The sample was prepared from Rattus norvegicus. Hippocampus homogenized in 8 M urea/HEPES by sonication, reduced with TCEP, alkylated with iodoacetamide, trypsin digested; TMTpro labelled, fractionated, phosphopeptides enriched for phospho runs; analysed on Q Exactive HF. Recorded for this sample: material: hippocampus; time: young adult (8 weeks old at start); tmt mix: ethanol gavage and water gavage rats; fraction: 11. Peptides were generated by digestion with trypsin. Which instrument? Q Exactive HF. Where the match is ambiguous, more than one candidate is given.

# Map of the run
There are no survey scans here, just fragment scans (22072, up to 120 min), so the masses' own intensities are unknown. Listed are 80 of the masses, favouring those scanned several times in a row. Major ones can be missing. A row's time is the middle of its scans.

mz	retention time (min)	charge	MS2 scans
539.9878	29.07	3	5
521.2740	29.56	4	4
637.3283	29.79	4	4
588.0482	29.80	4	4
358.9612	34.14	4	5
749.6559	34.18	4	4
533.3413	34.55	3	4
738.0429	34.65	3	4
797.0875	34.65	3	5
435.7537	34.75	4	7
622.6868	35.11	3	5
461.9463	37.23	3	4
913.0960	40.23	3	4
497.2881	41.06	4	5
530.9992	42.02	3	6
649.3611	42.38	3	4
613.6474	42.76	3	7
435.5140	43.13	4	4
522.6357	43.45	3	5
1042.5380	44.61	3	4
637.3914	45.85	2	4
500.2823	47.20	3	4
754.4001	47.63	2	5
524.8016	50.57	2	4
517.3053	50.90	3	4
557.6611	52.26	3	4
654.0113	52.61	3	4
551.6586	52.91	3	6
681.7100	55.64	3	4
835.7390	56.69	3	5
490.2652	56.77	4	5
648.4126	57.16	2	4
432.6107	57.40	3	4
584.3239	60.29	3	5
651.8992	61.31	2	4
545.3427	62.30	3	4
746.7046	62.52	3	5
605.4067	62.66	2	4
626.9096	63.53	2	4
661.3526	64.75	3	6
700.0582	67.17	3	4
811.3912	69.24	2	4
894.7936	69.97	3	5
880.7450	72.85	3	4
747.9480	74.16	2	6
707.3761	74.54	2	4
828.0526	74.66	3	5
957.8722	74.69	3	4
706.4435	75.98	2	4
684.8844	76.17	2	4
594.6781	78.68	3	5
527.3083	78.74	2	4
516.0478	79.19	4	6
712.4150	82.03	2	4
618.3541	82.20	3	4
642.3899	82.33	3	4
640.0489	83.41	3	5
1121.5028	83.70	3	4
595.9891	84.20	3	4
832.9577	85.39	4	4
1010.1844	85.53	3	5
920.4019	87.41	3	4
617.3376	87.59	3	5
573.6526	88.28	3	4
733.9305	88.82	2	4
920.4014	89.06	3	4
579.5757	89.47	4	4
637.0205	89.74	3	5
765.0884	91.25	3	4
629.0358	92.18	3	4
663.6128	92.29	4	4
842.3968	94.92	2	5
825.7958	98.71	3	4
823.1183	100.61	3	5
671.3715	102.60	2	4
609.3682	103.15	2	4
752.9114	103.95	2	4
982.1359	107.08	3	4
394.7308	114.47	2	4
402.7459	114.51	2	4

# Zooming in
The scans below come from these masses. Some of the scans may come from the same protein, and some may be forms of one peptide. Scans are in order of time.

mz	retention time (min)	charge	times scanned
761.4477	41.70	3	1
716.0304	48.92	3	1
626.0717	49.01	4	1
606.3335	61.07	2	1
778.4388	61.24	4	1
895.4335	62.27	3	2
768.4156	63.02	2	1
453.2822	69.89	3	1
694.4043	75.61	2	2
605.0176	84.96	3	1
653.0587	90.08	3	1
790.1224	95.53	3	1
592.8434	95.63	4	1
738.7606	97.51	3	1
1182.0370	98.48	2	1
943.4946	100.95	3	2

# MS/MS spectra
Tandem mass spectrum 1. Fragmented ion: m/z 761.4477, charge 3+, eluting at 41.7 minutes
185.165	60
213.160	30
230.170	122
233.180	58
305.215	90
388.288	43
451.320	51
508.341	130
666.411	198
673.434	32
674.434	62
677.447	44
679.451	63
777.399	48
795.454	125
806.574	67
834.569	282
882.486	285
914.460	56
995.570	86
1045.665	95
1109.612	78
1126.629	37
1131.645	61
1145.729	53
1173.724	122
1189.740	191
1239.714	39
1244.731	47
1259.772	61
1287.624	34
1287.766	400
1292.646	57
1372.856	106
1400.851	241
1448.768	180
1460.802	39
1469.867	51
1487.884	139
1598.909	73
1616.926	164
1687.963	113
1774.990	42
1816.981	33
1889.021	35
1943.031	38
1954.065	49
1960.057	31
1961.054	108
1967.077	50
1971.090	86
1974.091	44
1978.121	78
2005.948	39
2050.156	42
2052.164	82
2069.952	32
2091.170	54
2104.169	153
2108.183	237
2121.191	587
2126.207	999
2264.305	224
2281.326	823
Interpretation: (tmtpro)-PK(tmtpro)PNQNLSEASGK(tmtpro)
Estimated confidence: almost certain, 99%
Next best: n/a
Peak assignments: tag ion = 305.215, y1 = 451.320, y2 = 508.341, y4 = 666.411, y5 = 795.454, a2 = 806.574, b2 = 834.569, y6 = 882.486, y7 = 995.570, b4 = 1045.665, y8 = 1109.612, a5 = 1145.729, b5 = 1173.724, a6 = 1259.772, b6 = 1287.766, a7 = 1372.856, b7 = 1400.851, y11 = 1448.768, b8-H2O = 1469.867, b8 = 1487.884, b9-H2O = 1598.909, b9 = 1616.926, b10 = 1687.963, b11 = 1774.990

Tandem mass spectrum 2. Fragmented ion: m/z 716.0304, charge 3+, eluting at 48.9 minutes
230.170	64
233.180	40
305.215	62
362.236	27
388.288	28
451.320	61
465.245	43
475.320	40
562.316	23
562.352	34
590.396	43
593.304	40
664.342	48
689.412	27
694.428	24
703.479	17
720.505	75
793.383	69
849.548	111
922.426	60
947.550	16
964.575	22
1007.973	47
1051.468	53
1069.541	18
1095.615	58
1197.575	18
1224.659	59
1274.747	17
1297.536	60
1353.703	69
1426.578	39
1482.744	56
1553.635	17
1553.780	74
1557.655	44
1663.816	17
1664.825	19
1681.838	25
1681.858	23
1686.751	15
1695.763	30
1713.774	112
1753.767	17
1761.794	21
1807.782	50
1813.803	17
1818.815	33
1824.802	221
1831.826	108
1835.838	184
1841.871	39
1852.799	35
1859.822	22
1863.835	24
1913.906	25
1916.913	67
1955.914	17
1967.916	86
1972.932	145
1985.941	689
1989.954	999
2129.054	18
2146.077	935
Interpretation: (tmtpro)-C(cam)QAEEEMDEIRK(tmtpro)
Estimated confidence: almost certain, 99%
Next best: n/a
Peak assignments: tag ion = 305.215, y1 = 451.320, b1 = 465.245, y2-NH3 = 590.396, b2 = 593.304, b3 = 664.342, y3-NH3 = 703.479, y3 = 720.505, b4 = 793.383, y4 = 849.548, b5 = 922.426, y5-NH3 = 947.550, y5 = 964.575, b6 = 1051.468, y6 = 1095.615, y7 = 1224.659, b8 = 1297.536, y8 = 1353.703, b9 = 1426.578, y9 = 1482.744, y10 = 1553.780, y11-H2O = 1663.816, y11-NH3 = 1664.825, y11 = 1681.838, b11 = 1695.763, parent = 2146.077

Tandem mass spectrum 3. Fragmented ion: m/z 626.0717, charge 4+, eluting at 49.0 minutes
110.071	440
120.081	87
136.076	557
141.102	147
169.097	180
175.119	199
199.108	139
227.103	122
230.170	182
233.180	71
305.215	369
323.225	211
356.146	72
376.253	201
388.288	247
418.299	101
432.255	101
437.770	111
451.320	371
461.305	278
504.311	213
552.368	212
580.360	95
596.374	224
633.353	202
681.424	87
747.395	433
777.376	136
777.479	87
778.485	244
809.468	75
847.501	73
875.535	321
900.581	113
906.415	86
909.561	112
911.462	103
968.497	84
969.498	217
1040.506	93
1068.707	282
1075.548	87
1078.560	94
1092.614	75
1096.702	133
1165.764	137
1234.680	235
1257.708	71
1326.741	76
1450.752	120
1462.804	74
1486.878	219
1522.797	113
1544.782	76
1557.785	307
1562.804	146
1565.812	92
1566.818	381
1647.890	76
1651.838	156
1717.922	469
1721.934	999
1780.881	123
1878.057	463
Interpretation: (tmtpro)-AQENYEGSEEVSPPQTK(tmtpro)
Estimated confidence: almost certain, 99%
Next best: n/a
Peak assignments: imm Y = 136.076, tag ion = 305.215, b1 = 376.253, y5++ = 437.770, y1 = 451.320, b2 = 504.311, y2 = 552.368, b3 = 633.353, b4 = 747.395, y4 = 777.479

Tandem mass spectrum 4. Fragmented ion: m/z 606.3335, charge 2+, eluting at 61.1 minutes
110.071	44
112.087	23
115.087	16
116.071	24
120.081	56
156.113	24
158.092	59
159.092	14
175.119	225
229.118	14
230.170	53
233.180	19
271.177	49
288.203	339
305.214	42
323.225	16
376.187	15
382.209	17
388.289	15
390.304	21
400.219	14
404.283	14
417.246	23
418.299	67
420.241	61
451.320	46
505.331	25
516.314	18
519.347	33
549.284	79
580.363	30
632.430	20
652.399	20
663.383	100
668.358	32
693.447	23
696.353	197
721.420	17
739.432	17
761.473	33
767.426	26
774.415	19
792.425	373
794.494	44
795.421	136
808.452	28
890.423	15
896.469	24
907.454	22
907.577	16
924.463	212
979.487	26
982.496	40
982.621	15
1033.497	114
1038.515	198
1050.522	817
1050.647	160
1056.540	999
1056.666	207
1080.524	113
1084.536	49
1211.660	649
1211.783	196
Interpretation: (tmtpro)-DEFVELR
Estimated confidence: almost certain, 99%
Next best: n/a
Peak assignments: imm R-NH3 = 112.087, imm F = 120.081, y1-NH3 = 158.092, y1 = 175.119, y2-NH3 = 271.177, y2 = 288.203, tag ion = 305.214, EFV internal = 376.187, y3-NH3 = 400.219, y3 = 417.246, b1 = 420.241, y4 = 516.314, b2 = 549.284, y5 = 663.383, a3 = 668.358, b3 = 696.353, a4 = 767.426, y6-H2O = 774.415, y6 = 792.425, b4 = 795.421, a5 = 896.469, b5 = 924.463, parent = 1211.660

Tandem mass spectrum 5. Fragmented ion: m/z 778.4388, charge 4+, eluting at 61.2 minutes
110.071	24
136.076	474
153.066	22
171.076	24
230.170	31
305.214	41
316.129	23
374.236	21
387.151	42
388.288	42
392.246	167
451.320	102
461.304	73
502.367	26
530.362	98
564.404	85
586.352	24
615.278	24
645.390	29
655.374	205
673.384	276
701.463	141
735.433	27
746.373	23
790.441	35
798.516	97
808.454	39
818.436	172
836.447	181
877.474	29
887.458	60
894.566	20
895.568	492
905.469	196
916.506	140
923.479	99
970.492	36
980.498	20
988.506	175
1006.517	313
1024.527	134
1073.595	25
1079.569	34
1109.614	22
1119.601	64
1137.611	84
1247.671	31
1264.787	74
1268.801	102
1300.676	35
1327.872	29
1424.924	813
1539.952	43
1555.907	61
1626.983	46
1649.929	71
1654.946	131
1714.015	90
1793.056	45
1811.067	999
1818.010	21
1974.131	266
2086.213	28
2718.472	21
Interpretation: (tmtpro)-SPPSYSTLYPSSDPK(tmtpro)PPHLK(tmtpro)
Estimated confidence: almost certain, 99%
Next best: n/a
Peak assignments: imm H = 110.071, imm Y = 136.076, tag ion = 305.214, PSSD internal = 387.151, b1 = 392.246, y1 = 451.320, a2 = 461.304, PK(tmtpro)-CO internal = 502.367, PK(tmtpro) internal = 530.362, y2 = 564.404, b3 = 586.352, a4 = 645.390, b4-H2O = 655.374, b4 = 673.384, y3 = 701.463, y4 = 798.516, a5 = 808.454, b5-H2O = 818.436, b5 = 836.447, y5 = 895.568, b6-H2O = 905.469, PSSDPK(tmtpro) internal = 916.506, b6 = 923.479, b7-H2O = 1006.517, b7 = 1024.527, a8 = 1109.614, b8-H2O = 1119.601, b8 = 1137.611, b9 = 1300.676, y6 = 1327.872, y7 = 1424.924, y8 = 1539.952, y9 = 1626.983, y10 = 1714.015, y11-H2O = 1793.056, y11 = 1811.067, y12 = 1974.131

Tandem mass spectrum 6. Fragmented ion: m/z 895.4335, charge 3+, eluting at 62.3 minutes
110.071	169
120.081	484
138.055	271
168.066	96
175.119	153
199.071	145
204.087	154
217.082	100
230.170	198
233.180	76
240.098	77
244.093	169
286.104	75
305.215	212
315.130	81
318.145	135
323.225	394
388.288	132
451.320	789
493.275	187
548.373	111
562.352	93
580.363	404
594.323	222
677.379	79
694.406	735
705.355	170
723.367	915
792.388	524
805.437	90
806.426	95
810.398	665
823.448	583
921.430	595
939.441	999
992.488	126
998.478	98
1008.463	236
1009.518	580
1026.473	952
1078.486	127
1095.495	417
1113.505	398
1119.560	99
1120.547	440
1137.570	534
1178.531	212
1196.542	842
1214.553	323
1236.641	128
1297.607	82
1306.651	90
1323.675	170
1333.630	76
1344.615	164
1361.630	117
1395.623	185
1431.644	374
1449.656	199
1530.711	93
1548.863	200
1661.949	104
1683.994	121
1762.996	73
Interpretation: (tmtpro)-GMTESESSTFSVQDAENEK(tmtpro)
Estimated confidence: almost certain, 99%
Next best: n/a
Peak assignments: imm F = 120.081, ES-H2O internal = 199.071, ES internal = 217.082, QD internal = 244.093, tag ion = 305.215, QDA internal = 315.130, y1 = 451.320, b2 = 493.275, y2-H2O = 562.352, y2 = 580.363, b3 = 594.323, y3-NH3 = 677.379, y3 = 694.406, b4-H2O = 705.355, b4 = 723.367, b5-H2O = 792.388, y4-H2O = 805.437, y4-NH3 = 806.426, b5 = 810.398, y4 = 823.448, b6-H2O = 921.430, b6 = 939.441, y6-NH3 = 992.488, a7 = 998.478, b7-H2O = 1008.463, y6 = 1009.518, b7 = 1026.473, b8-H2O = 1095.495, b8 = 1113.505, y7-H2O = 1119.560, y7-NH3 = 1120.547, y7 = 1137.570, b9-H2O = 1196.542, b9 = 1214.553, y8 = 1236.641, y9-NH3 = 1306.651, y9 = 1323.675, a10 = 1333.630, b10 = 1361.630

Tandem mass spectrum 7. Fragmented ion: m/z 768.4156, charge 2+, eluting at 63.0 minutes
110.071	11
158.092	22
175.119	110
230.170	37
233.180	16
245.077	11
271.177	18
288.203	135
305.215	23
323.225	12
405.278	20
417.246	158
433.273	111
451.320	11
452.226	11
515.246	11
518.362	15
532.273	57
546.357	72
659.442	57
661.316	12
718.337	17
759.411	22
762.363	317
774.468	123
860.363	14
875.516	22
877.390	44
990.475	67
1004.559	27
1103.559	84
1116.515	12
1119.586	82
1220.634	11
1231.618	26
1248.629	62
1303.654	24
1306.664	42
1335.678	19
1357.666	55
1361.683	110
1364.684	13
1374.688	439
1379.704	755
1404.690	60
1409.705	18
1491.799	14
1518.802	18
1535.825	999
Interpretation: (tmtpro)-QILDTEDELR
Estimated confidence: almost certain, 99%
Next best: n/a
Peak assignments: y1-NH3 = 158.092, y1 = 175.119, y2-NH3 = 271.177, y2 = 288.203, tag ion = 305.215, a1 = 405.278, y3 = 417.246, b1 = 433.273, y4-NH3 = 515.246, a2 = 518.362, y4 = 532.273, b2 = 546.357, b3 = 659.442, y5 = 661.316, parent-H2O++ = 759.411, y6 = 762.363, b4 = 774.468, y7-NH3 = 860.363, b5 = 875.516, y7 = 877.390, y8 = 990.475, b6 = 1004.559, y9 = 1103.559, b7 = 1119.586, a8 = 1220.634, b8 = 1248.629, parent = 1535.825

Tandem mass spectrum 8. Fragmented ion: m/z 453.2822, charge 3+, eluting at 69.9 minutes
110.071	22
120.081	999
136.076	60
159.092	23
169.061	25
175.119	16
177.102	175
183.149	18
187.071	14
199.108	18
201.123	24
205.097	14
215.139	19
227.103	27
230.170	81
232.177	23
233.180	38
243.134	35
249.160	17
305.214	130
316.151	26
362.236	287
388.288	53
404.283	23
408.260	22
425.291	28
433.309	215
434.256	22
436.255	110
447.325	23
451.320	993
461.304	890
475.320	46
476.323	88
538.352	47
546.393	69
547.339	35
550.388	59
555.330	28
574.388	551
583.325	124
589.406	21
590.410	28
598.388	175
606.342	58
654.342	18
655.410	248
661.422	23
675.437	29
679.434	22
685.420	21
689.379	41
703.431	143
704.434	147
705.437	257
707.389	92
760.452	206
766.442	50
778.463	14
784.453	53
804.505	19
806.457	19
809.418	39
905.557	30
Interpretation: (tmtpro)-GVLEGFK(tmtpro)
Estimated confidence: almost certain, 99%
Next best: n/a
Peak assignments: imm F = 120.081, EG-H2O internal = 169.061, GF-CO internal = 177.102, EG internal = 187.071, GF internal = 205.097, LE-CO internal = 215.139, LE internal = 243.134, tag ion = 305.214, b1 = 362.236, a2 = 433.309, y1 = 451.320, b2 = 461.304, a3 = 546.393, b3 = 574.388, y2 = 598.388, y3 = 655.410, a4 = 675.437, b4-H2O = 685.420, b4 = 703.431, b5 = 760.452, y4-H2O = 766.442, y4 = 784.453

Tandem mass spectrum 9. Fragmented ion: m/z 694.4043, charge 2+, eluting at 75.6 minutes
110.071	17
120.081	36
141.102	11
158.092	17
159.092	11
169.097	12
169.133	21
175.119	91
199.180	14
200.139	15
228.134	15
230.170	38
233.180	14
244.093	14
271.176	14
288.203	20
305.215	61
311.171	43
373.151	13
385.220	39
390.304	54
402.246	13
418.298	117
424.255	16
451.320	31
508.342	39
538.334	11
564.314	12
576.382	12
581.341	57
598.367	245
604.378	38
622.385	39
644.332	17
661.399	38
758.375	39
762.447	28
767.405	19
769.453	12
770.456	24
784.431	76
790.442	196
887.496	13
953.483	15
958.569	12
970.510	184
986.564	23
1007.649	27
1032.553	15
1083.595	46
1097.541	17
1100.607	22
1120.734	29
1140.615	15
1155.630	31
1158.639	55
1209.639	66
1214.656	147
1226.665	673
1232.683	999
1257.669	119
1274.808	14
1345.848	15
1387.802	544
Interpretation: (tmtpro)-LWGEPVNLR
Estimated confidence: almost certain, 99%
Next best: n/a
Peak assignments: y1-NH3 = 158.092, imm W = 159.092, y1 = 175.119, y2-NH3 = 271.176, y2 = 288.203, tag ion = 305.215, PVN internal = 311.171, WGE internal = 373.151, y3-NH3 = 385.220, a1 = 390.304, y3 = 402.246, b1 = 418.298, PVNL internal = 424.255, a2 = 576.382, y5-NH3 = 581.341, y5 = 598.367, b2 = 604.378, b3 = 661.399, a4 = 762.447, y7-NH3 = 767.405, y7 = 784.431, b4 = 790.442, b5 = 887.496, y8-NH3 = 953.483, a6 = 958.569, y8 = 970.510, b6 = 986.564, b7 = 1100.607, parent = 1387.802

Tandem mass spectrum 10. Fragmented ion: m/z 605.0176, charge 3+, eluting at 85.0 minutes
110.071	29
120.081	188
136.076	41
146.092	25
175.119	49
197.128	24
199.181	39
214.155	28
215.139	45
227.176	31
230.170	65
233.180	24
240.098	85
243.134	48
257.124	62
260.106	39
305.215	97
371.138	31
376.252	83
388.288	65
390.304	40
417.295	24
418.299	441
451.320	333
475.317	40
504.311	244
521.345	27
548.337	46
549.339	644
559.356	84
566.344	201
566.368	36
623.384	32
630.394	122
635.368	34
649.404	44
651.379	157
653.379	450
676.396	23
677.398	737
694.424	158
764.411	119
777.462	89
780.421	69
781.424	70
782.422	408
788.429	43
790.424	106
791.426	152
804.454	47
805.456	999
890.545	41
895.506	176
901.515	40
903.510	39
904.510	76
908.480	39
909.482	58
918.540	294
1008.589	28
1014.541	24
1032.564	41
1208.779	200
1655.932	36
Interpretation: (tmtpro)-LMQQLLESDK(tmtpro)
Estimated confidence: almost certain, 99%
Next best: n/a
Peak assignments: LL-CO internal = 199.181, LE-CO internal = 215.139, LL internal = 227.176, LE internal = 243.134, QQ internal = 257.124, MQ internal = 260.106, tag ion = 305.215, a1 = 390.304, b1 = 418.299, y1 = 451.320, a2 = 521.345, y2-H2O = 548.337, b2 = 549.339, y2 = 566.344, y3-H2O = 635.368, a3 = 649.404, y3 = 653.379, b3 = 677.398, y4-H2O = 764.411, a4 = 777.462, y4 = 782.422, b4-NH3 = 788.429, b4 = 805.456, a5 = 890.545, y5 = 895.506, b5-NH3 = 901.515, b5 = 918.540, y6 = 1008.589
Likely also present: (tmtpro)-AQFEQLC(cam)ASLLAR/3 at m/z 604.33, with y1 = 175.119, b2 = 504.311, y5 = 559.356, y6 = 630.394, b3 = 651.379, b4 = 780.421, y7 = 790.424, y8 = 903.510, b5 = 908.480

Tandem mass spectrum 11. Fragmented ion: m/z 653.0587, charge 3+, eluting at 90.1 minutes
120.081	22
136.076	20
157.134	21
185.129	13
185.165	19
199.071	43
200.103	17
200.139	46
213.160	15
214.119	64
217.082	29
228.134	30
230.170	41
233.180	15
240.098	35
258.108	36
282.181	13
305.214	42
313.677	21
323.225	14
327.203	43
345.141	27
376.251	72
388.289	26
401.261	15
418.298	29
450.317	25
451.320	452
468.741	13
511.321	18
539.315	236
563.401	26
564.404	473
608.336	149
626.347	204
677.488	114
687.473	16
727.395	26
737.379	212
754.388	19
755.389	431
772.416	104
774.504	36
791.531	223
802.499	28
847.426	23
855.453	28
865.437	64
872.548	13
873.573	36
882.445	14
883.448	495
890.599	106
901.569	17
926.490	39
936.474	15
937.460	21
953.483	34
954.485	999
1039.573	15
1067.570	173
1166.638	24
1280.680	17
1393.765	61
Interpretation: (tmtpro)-AYSEQAIVNLLK(tmtpro)
Estimated confidence: almost certain, 99%
Next best: n/a
Peak assignments: imm Y = 136.076, AI-CO internal = 157.134, AI internal = 185.129, IV-CO internal = 185.165, SE-H2O internal = 199.071, QA internal = 200.103, NL-CO internal = 200.139, IV internal = 213.160, VN internal = 214.119, SE internal = 217.082, NL internal = 228.134, EQ-H2O internal = 240.098, EQ internal = 258.108, tag ion = 305.214, IVN internal = 327.203, SEQ internal = 345.141, b1 = 376.251, y1 = 451.320, a2 = 511.321, b2 = 539.315, y2 = 564.404, b3-H2O = 608.336, b3 = 626.347, y3 = 677.488, a4 = 727.395, b4-H2O = 737.379, b4 = 755.389, y4-NH3 = 774.504, y4 = 791.531, a5 = 855.453, b5-H2O = 865.437, y5-NH3 = 873.573, b5 = 883.448, y5 = 890.599, a6 = 926.490, b6-H2O = 936.474, b6-NH3 = 937.460, b6 = 954.485, a7 = 1039.573, b7 = 1067.570, b8 = 1166.638, b9 = 1280.680, b10 = 1393.765

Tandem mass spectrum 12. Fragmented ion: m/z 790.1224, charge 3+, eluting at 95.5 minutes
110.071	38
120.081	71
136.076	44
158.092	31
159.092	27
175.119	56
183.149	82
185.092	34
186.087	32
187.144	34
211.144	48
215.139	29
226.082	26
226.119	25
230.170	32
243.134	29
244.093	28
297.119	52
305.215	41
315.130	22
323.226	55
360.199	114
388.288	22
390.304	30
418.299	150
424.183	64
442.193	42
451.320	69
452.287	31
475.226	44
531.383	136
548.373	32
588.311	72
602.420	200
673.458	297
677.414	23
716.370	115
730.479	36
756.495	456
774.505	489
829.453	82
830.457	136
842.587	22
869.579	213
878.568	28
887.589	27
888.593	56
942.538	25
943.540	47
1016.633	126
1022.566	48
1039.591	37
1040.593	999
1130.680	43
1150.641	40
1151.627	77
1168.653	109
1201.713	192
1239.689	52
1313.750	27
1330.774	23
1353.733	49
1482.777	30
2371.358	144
Interpretation: (tmtpro)-IIAATIENAQPILQIDNAR
Estimated confidence: almost certain, 99%
Next best: n/a
Peak assignments: y1-NH3 = 158.092, y1 = 175.119, PI-CO internal = 183.149, NA internal = 186.087, TI-CO internal = 187.144, PI internal = 211.144, TI internal = 215.139, EN-H2O internal = 226.082, QP internal = 226.119, IE internal = 243.134, EN internal = 244.093, ENA-H2O internal = 297.119, tag ion = 305.215, ENA internal = 315.130, y3 = 360.199, a1 = 390.304, b1 = 418.299, QPIL internal = 452.287, y4 = 475.226, b2 = 531.383, y5 = 588.311, b3 = 602.420, b4 = 673.458, y6 = 716.370, b5-H2O = 756.495, b5 = 774.505, y7 = 829.453, b6-H2O = 869.579, b6 = 887.589, y8 = 942.538, b7 = 1016.633, y9-NH3 = 1022.566, y9 = 1039.591, b8 = 1130.680, b9 = 1201.713

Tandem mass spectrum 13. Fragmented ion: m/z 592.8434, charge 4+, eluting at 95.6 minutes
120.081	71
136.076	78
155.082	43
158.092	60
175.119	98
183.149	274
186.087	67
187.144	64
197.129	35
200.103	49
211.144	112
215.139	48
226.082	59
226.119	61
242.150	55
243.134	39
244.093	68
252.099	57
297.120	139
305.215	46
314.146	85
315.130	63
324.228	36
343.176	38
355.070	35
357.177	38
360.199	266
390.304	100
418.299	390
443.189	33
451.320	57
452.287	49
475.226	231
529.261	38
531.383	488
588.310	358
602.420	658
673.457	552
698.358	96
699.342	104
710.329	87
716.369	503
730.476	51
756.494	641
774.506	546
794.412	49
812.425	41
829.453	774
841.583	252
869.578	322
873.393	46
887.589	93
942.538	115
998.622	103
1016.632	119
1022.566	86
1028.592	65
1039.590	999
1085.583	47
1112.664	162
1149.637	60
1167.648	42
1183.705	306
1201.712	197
The same neutral mass as scan 12, at another charge and at about the same time. Recurring here: that scan's y1, y3, y4, y5, y6, y7, y8 and y9.
Interpretation: (tmtpro)-IIAATIENAQPILQIDNAR
Estimated confidence: almost certain, 99%
Next best: n/a
Peak assignments: y1-NH3 = 158.092, y1 = 175.119, PI-CO internal = 183.149, NA internal = 186.087, TI-CO internal = 187.144, TI-H2O internal = 197.129, AQ internal = 200.103, PI internal = 211.144, TI internal = 215.139, EN-H2O internal = 226.082, QP internal = 226.119, LQ internal = 242.150, IE internal = 243.134, EN internal = 244.093, ENA-H2O internal = 297.120, tag ion = 305.215, NAQ internal = 314.146, ENA internal = 315.130, PIL internal = 324.228, y3-NH3 = 343.176, IEN internal = 357.177, y3 = 360.199, a1 = 390.304, b1 = 418.299, ENAQ internal = 443.189, QPIL internal = 452.287, y4 = 475.226, b2 = 531.383, y5 = 588.310, b3 = 602.420, b4 = 673.457, y6-H2O = 698.358, y6-NH3 = 699.342, y6 = 716.369, b5-H2O = 756.494, b5 = 774.506, y7-NH3 = 812.425, y7 = 829.453, b6-H2O = 869.578, b6 = 887.589, y8 = 942.538, b7-H2O = 998.622, b7 = 1016.632, y9-NH3 = 1022.566, y9 = 1039.590, b8-H2O = 1112.664, y10-H2O = 1149.637, y10 = 1167.648, b9-H2O = 1183.705, b9 = 1201.712

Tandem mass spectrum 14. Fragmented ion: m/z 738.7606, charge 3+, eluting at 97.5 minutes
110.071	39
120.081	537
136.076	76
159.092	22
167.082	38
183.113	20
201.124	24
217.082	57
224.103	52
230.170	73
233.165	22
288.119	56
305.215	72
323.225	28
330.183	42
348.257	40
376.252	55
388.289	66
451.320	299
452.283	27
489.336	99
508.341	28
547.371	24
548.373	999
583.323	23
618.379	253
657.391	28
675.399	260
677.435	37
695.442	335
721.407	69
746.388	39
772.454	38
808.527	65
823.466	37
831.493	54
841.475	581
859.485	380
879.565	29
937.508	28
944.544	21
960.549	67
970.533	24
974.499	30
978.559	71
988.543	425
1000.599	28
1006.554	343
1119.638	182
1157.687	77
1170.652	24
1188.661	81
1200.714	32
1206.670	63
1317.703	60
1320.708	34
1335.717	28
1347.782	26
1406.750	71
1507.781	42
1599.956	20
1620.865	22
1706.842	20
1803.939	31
Interpretation: (tmtpro)-ALEGPSFLSEAIFPK(tmtpro)
Estimated confidence: almost certain, 99%
Next best: n/a
Peak assignments: imm F = 120.081, LS-H2O internal = 183.113, LS internal = 201.124, SE internal = 217.082, SEA internal = 288.119, tag ion = 305.215, a1 = 348.257, b1 = 376.252, y1 = 451.320, b2 = 489.336, y2 = 548.373, b3 = 618.379, b4-H2O = 657.391, b4 = 675.399, y3-H2O = 677.435, y3 = 695.442, b5 = 772.454, y4 = 808.527, a6 = 831.493, b6-H2O = 841.475, b6 = 859.485, y5 = 879.565, a7 = 978.559, b7-H2O = 988.543, b7 = 1006.554, b8 = 1119.638, b9-H2O = 1188.661, b9 = 1206.670, b10-H2O = 1317.703, b10 = 1335.717, b11 = 1406.750

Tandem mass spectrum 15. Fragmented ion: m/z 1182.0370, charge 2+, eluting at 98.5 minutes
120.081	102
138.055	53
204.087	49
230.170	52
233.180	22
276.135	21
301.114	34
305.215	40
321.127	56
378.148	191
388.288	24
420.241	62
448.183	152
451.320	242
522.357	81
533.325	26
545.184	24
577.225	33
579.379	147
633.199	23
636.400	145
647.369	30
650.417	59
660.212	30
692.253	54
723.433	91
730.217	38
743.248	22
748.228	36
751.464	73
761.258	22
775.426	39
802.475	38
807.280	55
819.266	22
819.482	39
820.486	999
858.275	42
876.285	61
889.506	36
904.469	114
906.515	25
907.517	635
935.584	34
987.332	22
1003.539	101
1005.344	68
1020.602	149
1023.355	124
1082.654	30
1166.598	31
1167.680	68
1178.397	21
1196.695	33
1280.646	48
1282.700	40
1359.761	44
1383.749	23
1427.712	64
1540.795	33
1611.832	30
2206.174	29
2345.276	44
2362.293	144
Interpretation: (ac)-MFGAGDEDDTDFLSPSGGAK(tmtpro)
Estimated confidence: almost certain, 99%
Next best: n/a
Peak assignments: imm F = 120.081, FGA internal = 276.135, GAGD internal = 301.114, tag ion = 305.215, b2 = 321.127, b3 = 378.148, y1 = 451.320, y2 = 522.357, y3 = 579.379, y4 = 636.400, y5 = 723.433, y6-H2O = 802.475, y6 = 820.486, y7-H2O = 889.506, y7 = 907.517, y8 = 1020.602, y9 = 1167.680, b11-H2O = 1178.397, y10 = 1282.700, y11 = 1383.749

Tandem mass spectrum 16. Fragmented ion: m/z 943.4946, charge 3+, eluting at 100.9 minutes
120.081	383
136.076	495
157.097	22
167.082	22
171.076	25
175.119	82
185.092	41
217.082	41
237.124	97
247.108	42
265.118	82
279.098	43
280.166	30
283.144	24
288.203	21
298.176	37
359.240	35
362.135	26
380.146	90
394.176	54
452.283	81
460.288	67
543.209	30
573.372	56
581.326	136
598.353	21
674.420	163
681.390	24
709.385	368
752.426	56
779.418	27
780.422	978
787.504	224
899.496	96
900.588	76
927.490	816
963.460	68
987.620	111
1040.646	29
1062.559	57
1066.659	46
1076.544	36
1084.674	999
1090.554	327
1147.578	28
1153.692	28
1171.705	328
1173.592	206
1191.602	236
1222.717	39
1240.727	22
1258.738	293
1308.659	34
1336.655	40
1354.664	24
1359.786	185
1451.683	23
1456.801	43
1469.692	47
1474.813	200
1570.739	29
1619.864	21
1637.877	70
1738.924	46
Interpretation: (tmtpro)-FEQAFYTYDTSSPSILTLTAIR
Estimated confidence: almost certain, 99%
Next best: n/a
Peak assignments: imm F = 120.081, imm Y = 136.076, SP-CO internal = 157.097, SP-H2O internal = 167.082, y1 = 175.119, SP internal = 185.092, DT internal = 217.082, YT-CO internal = 237.124, YT-H2O internal = 247.108, YT internal = 265.118, YD internal = 279.098, PSI-H2O internal = 280.166, y2 = 288.203, PSI internal = 298.176, y3 = 359.240, TYD-H2O internal = 362.135, TYD internal = 380.146, b1 = 452.283, y4 = 460.288, YTYD internal = 543.209, y5 = 573.372, b2 = 581.326, y6 = 674.420, a3 = 681.390, b3 = 709.385, a4 = 752.426, b4 = 780.422, y7 = 787.504, a5 = 899.496, y8 = 900.588, b5 = 927.490, y9 = 987.620, a6 = 1062.559, y10-H2O = 1066.659, y10 = 1084.674, b6 = 1090.554, y11-H2O = 1153.692, y11 = 1171.705, b7-H2O = 1173.592, b7 = 1191.602, y12-H2O = 1240.727, y12 = 1258.738, b8-H2O = 1336.655, b8 = 1354.664, y13 = 1359.786, b9-H2O = 1451.683, y14-H2O = 1456.801, b9 = 1469.692, y14 = 1474.813, b10 = 1570.739, y15-H2O = 1619.864, y15 = 1637.877, y16 = 1738.924

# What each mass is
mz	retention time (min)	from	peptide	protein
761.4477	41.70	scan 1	(tmtpro)-PK(tmtpro)PNQNLSEASGK(tmtpro)	Synpo
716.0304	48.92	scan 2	(tmtpro)-C(cam)QAEEEMDEIRK(tmtpro)	Fkbp15
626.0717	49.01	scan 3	(tmtpro)-AQENYEGSEEVSPPQTK(tmtpro)	Usp9x
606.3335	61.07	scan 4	(tmtpro)-DEFVELR	Pde1b
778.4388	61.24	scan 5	(tmtpro)-SPPSYSTLYPSSDPK(tmtpro)PPHLK(tmtpro)	Synpo
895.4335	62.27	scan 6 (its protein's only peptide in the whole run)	(tmtpro)-GMTESESSTFSVQDAENEK(tmtpro)	Slc39a10 (rests on one peptide)
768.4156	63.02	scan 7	(tmtpro)-QILDTEDELR	Pde1b
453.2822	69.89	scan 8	(tmtpro)-GVLEGFK(tmtpro)	Tacc1
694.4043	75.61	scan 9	(tmtpro)-LWGEPVNLR	Usp9x
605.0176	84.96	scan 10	(tmtpro)-LMQQLLESDK(tmtpro)	Gcn1
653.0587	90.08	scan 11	(tmtpro)-AYSEQAIVNLLK(tmtpro)	Gcn1
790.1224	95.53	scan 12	(tmtpro)-IIAATIENAQPILQIDNAR	KRT16 of Homo sapiens (or a close relative), a contaminant
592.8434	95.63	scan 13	(tmtpro)-IIAATIENAQPILQIDNAR	KRT16 of Homo sapiens (or a close relative), a contaminant
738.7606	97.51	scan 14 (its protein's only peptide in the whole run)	(tmtpro)-ALEGPSFLSEAIFPK(tmtpro)	Naaladl2 (rests on one peptide)
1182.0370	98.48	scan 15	(ac)-MFGAGDEDDTDFLSPSGGAK(tmtpro)	Fkbp15
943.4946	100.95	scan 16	(tmtpro)-FEQAFYTYDTSSPSILTLTAIR	Nomo1

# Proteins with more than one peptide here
- Scans 1 and 5: 2 peptides of Synaptopodin (Synpo, Q9Z327). These scans cover residues 569-588 and 700-712 of its 931 residues.
- Scans 2 and 15: 2 peptides of peptidylprolyl isomerase (Fkbp15, A0A8I6A7U0). These scans cover residues 1-20 and 755-766 of its 1215 residues.
- Scans 3 and 9: 2 peptides of ubiquitinyl hydrolase 1 (Usp9x, A0A0G2K2C7). These scans cover residues 1678-1686 and 2541-2557 of its 2559 residues.
- Scans 4 and 7: 2 peptides of Dual specificity calcium/calmodulin-dependent 3',5'-cyclic nucleotide phosphodiesterase 1B (Pde1b, Q01066). These scans cover residues 76-85 and 317-323 of its 535 residues.
- Scans 10 and 11: 2 peptides of Stalled ribosome sensor GCN1 (Gcn1, F1LRI5). These scans cover residues 1381-1390 and 2610-2621 of its 2671 residues.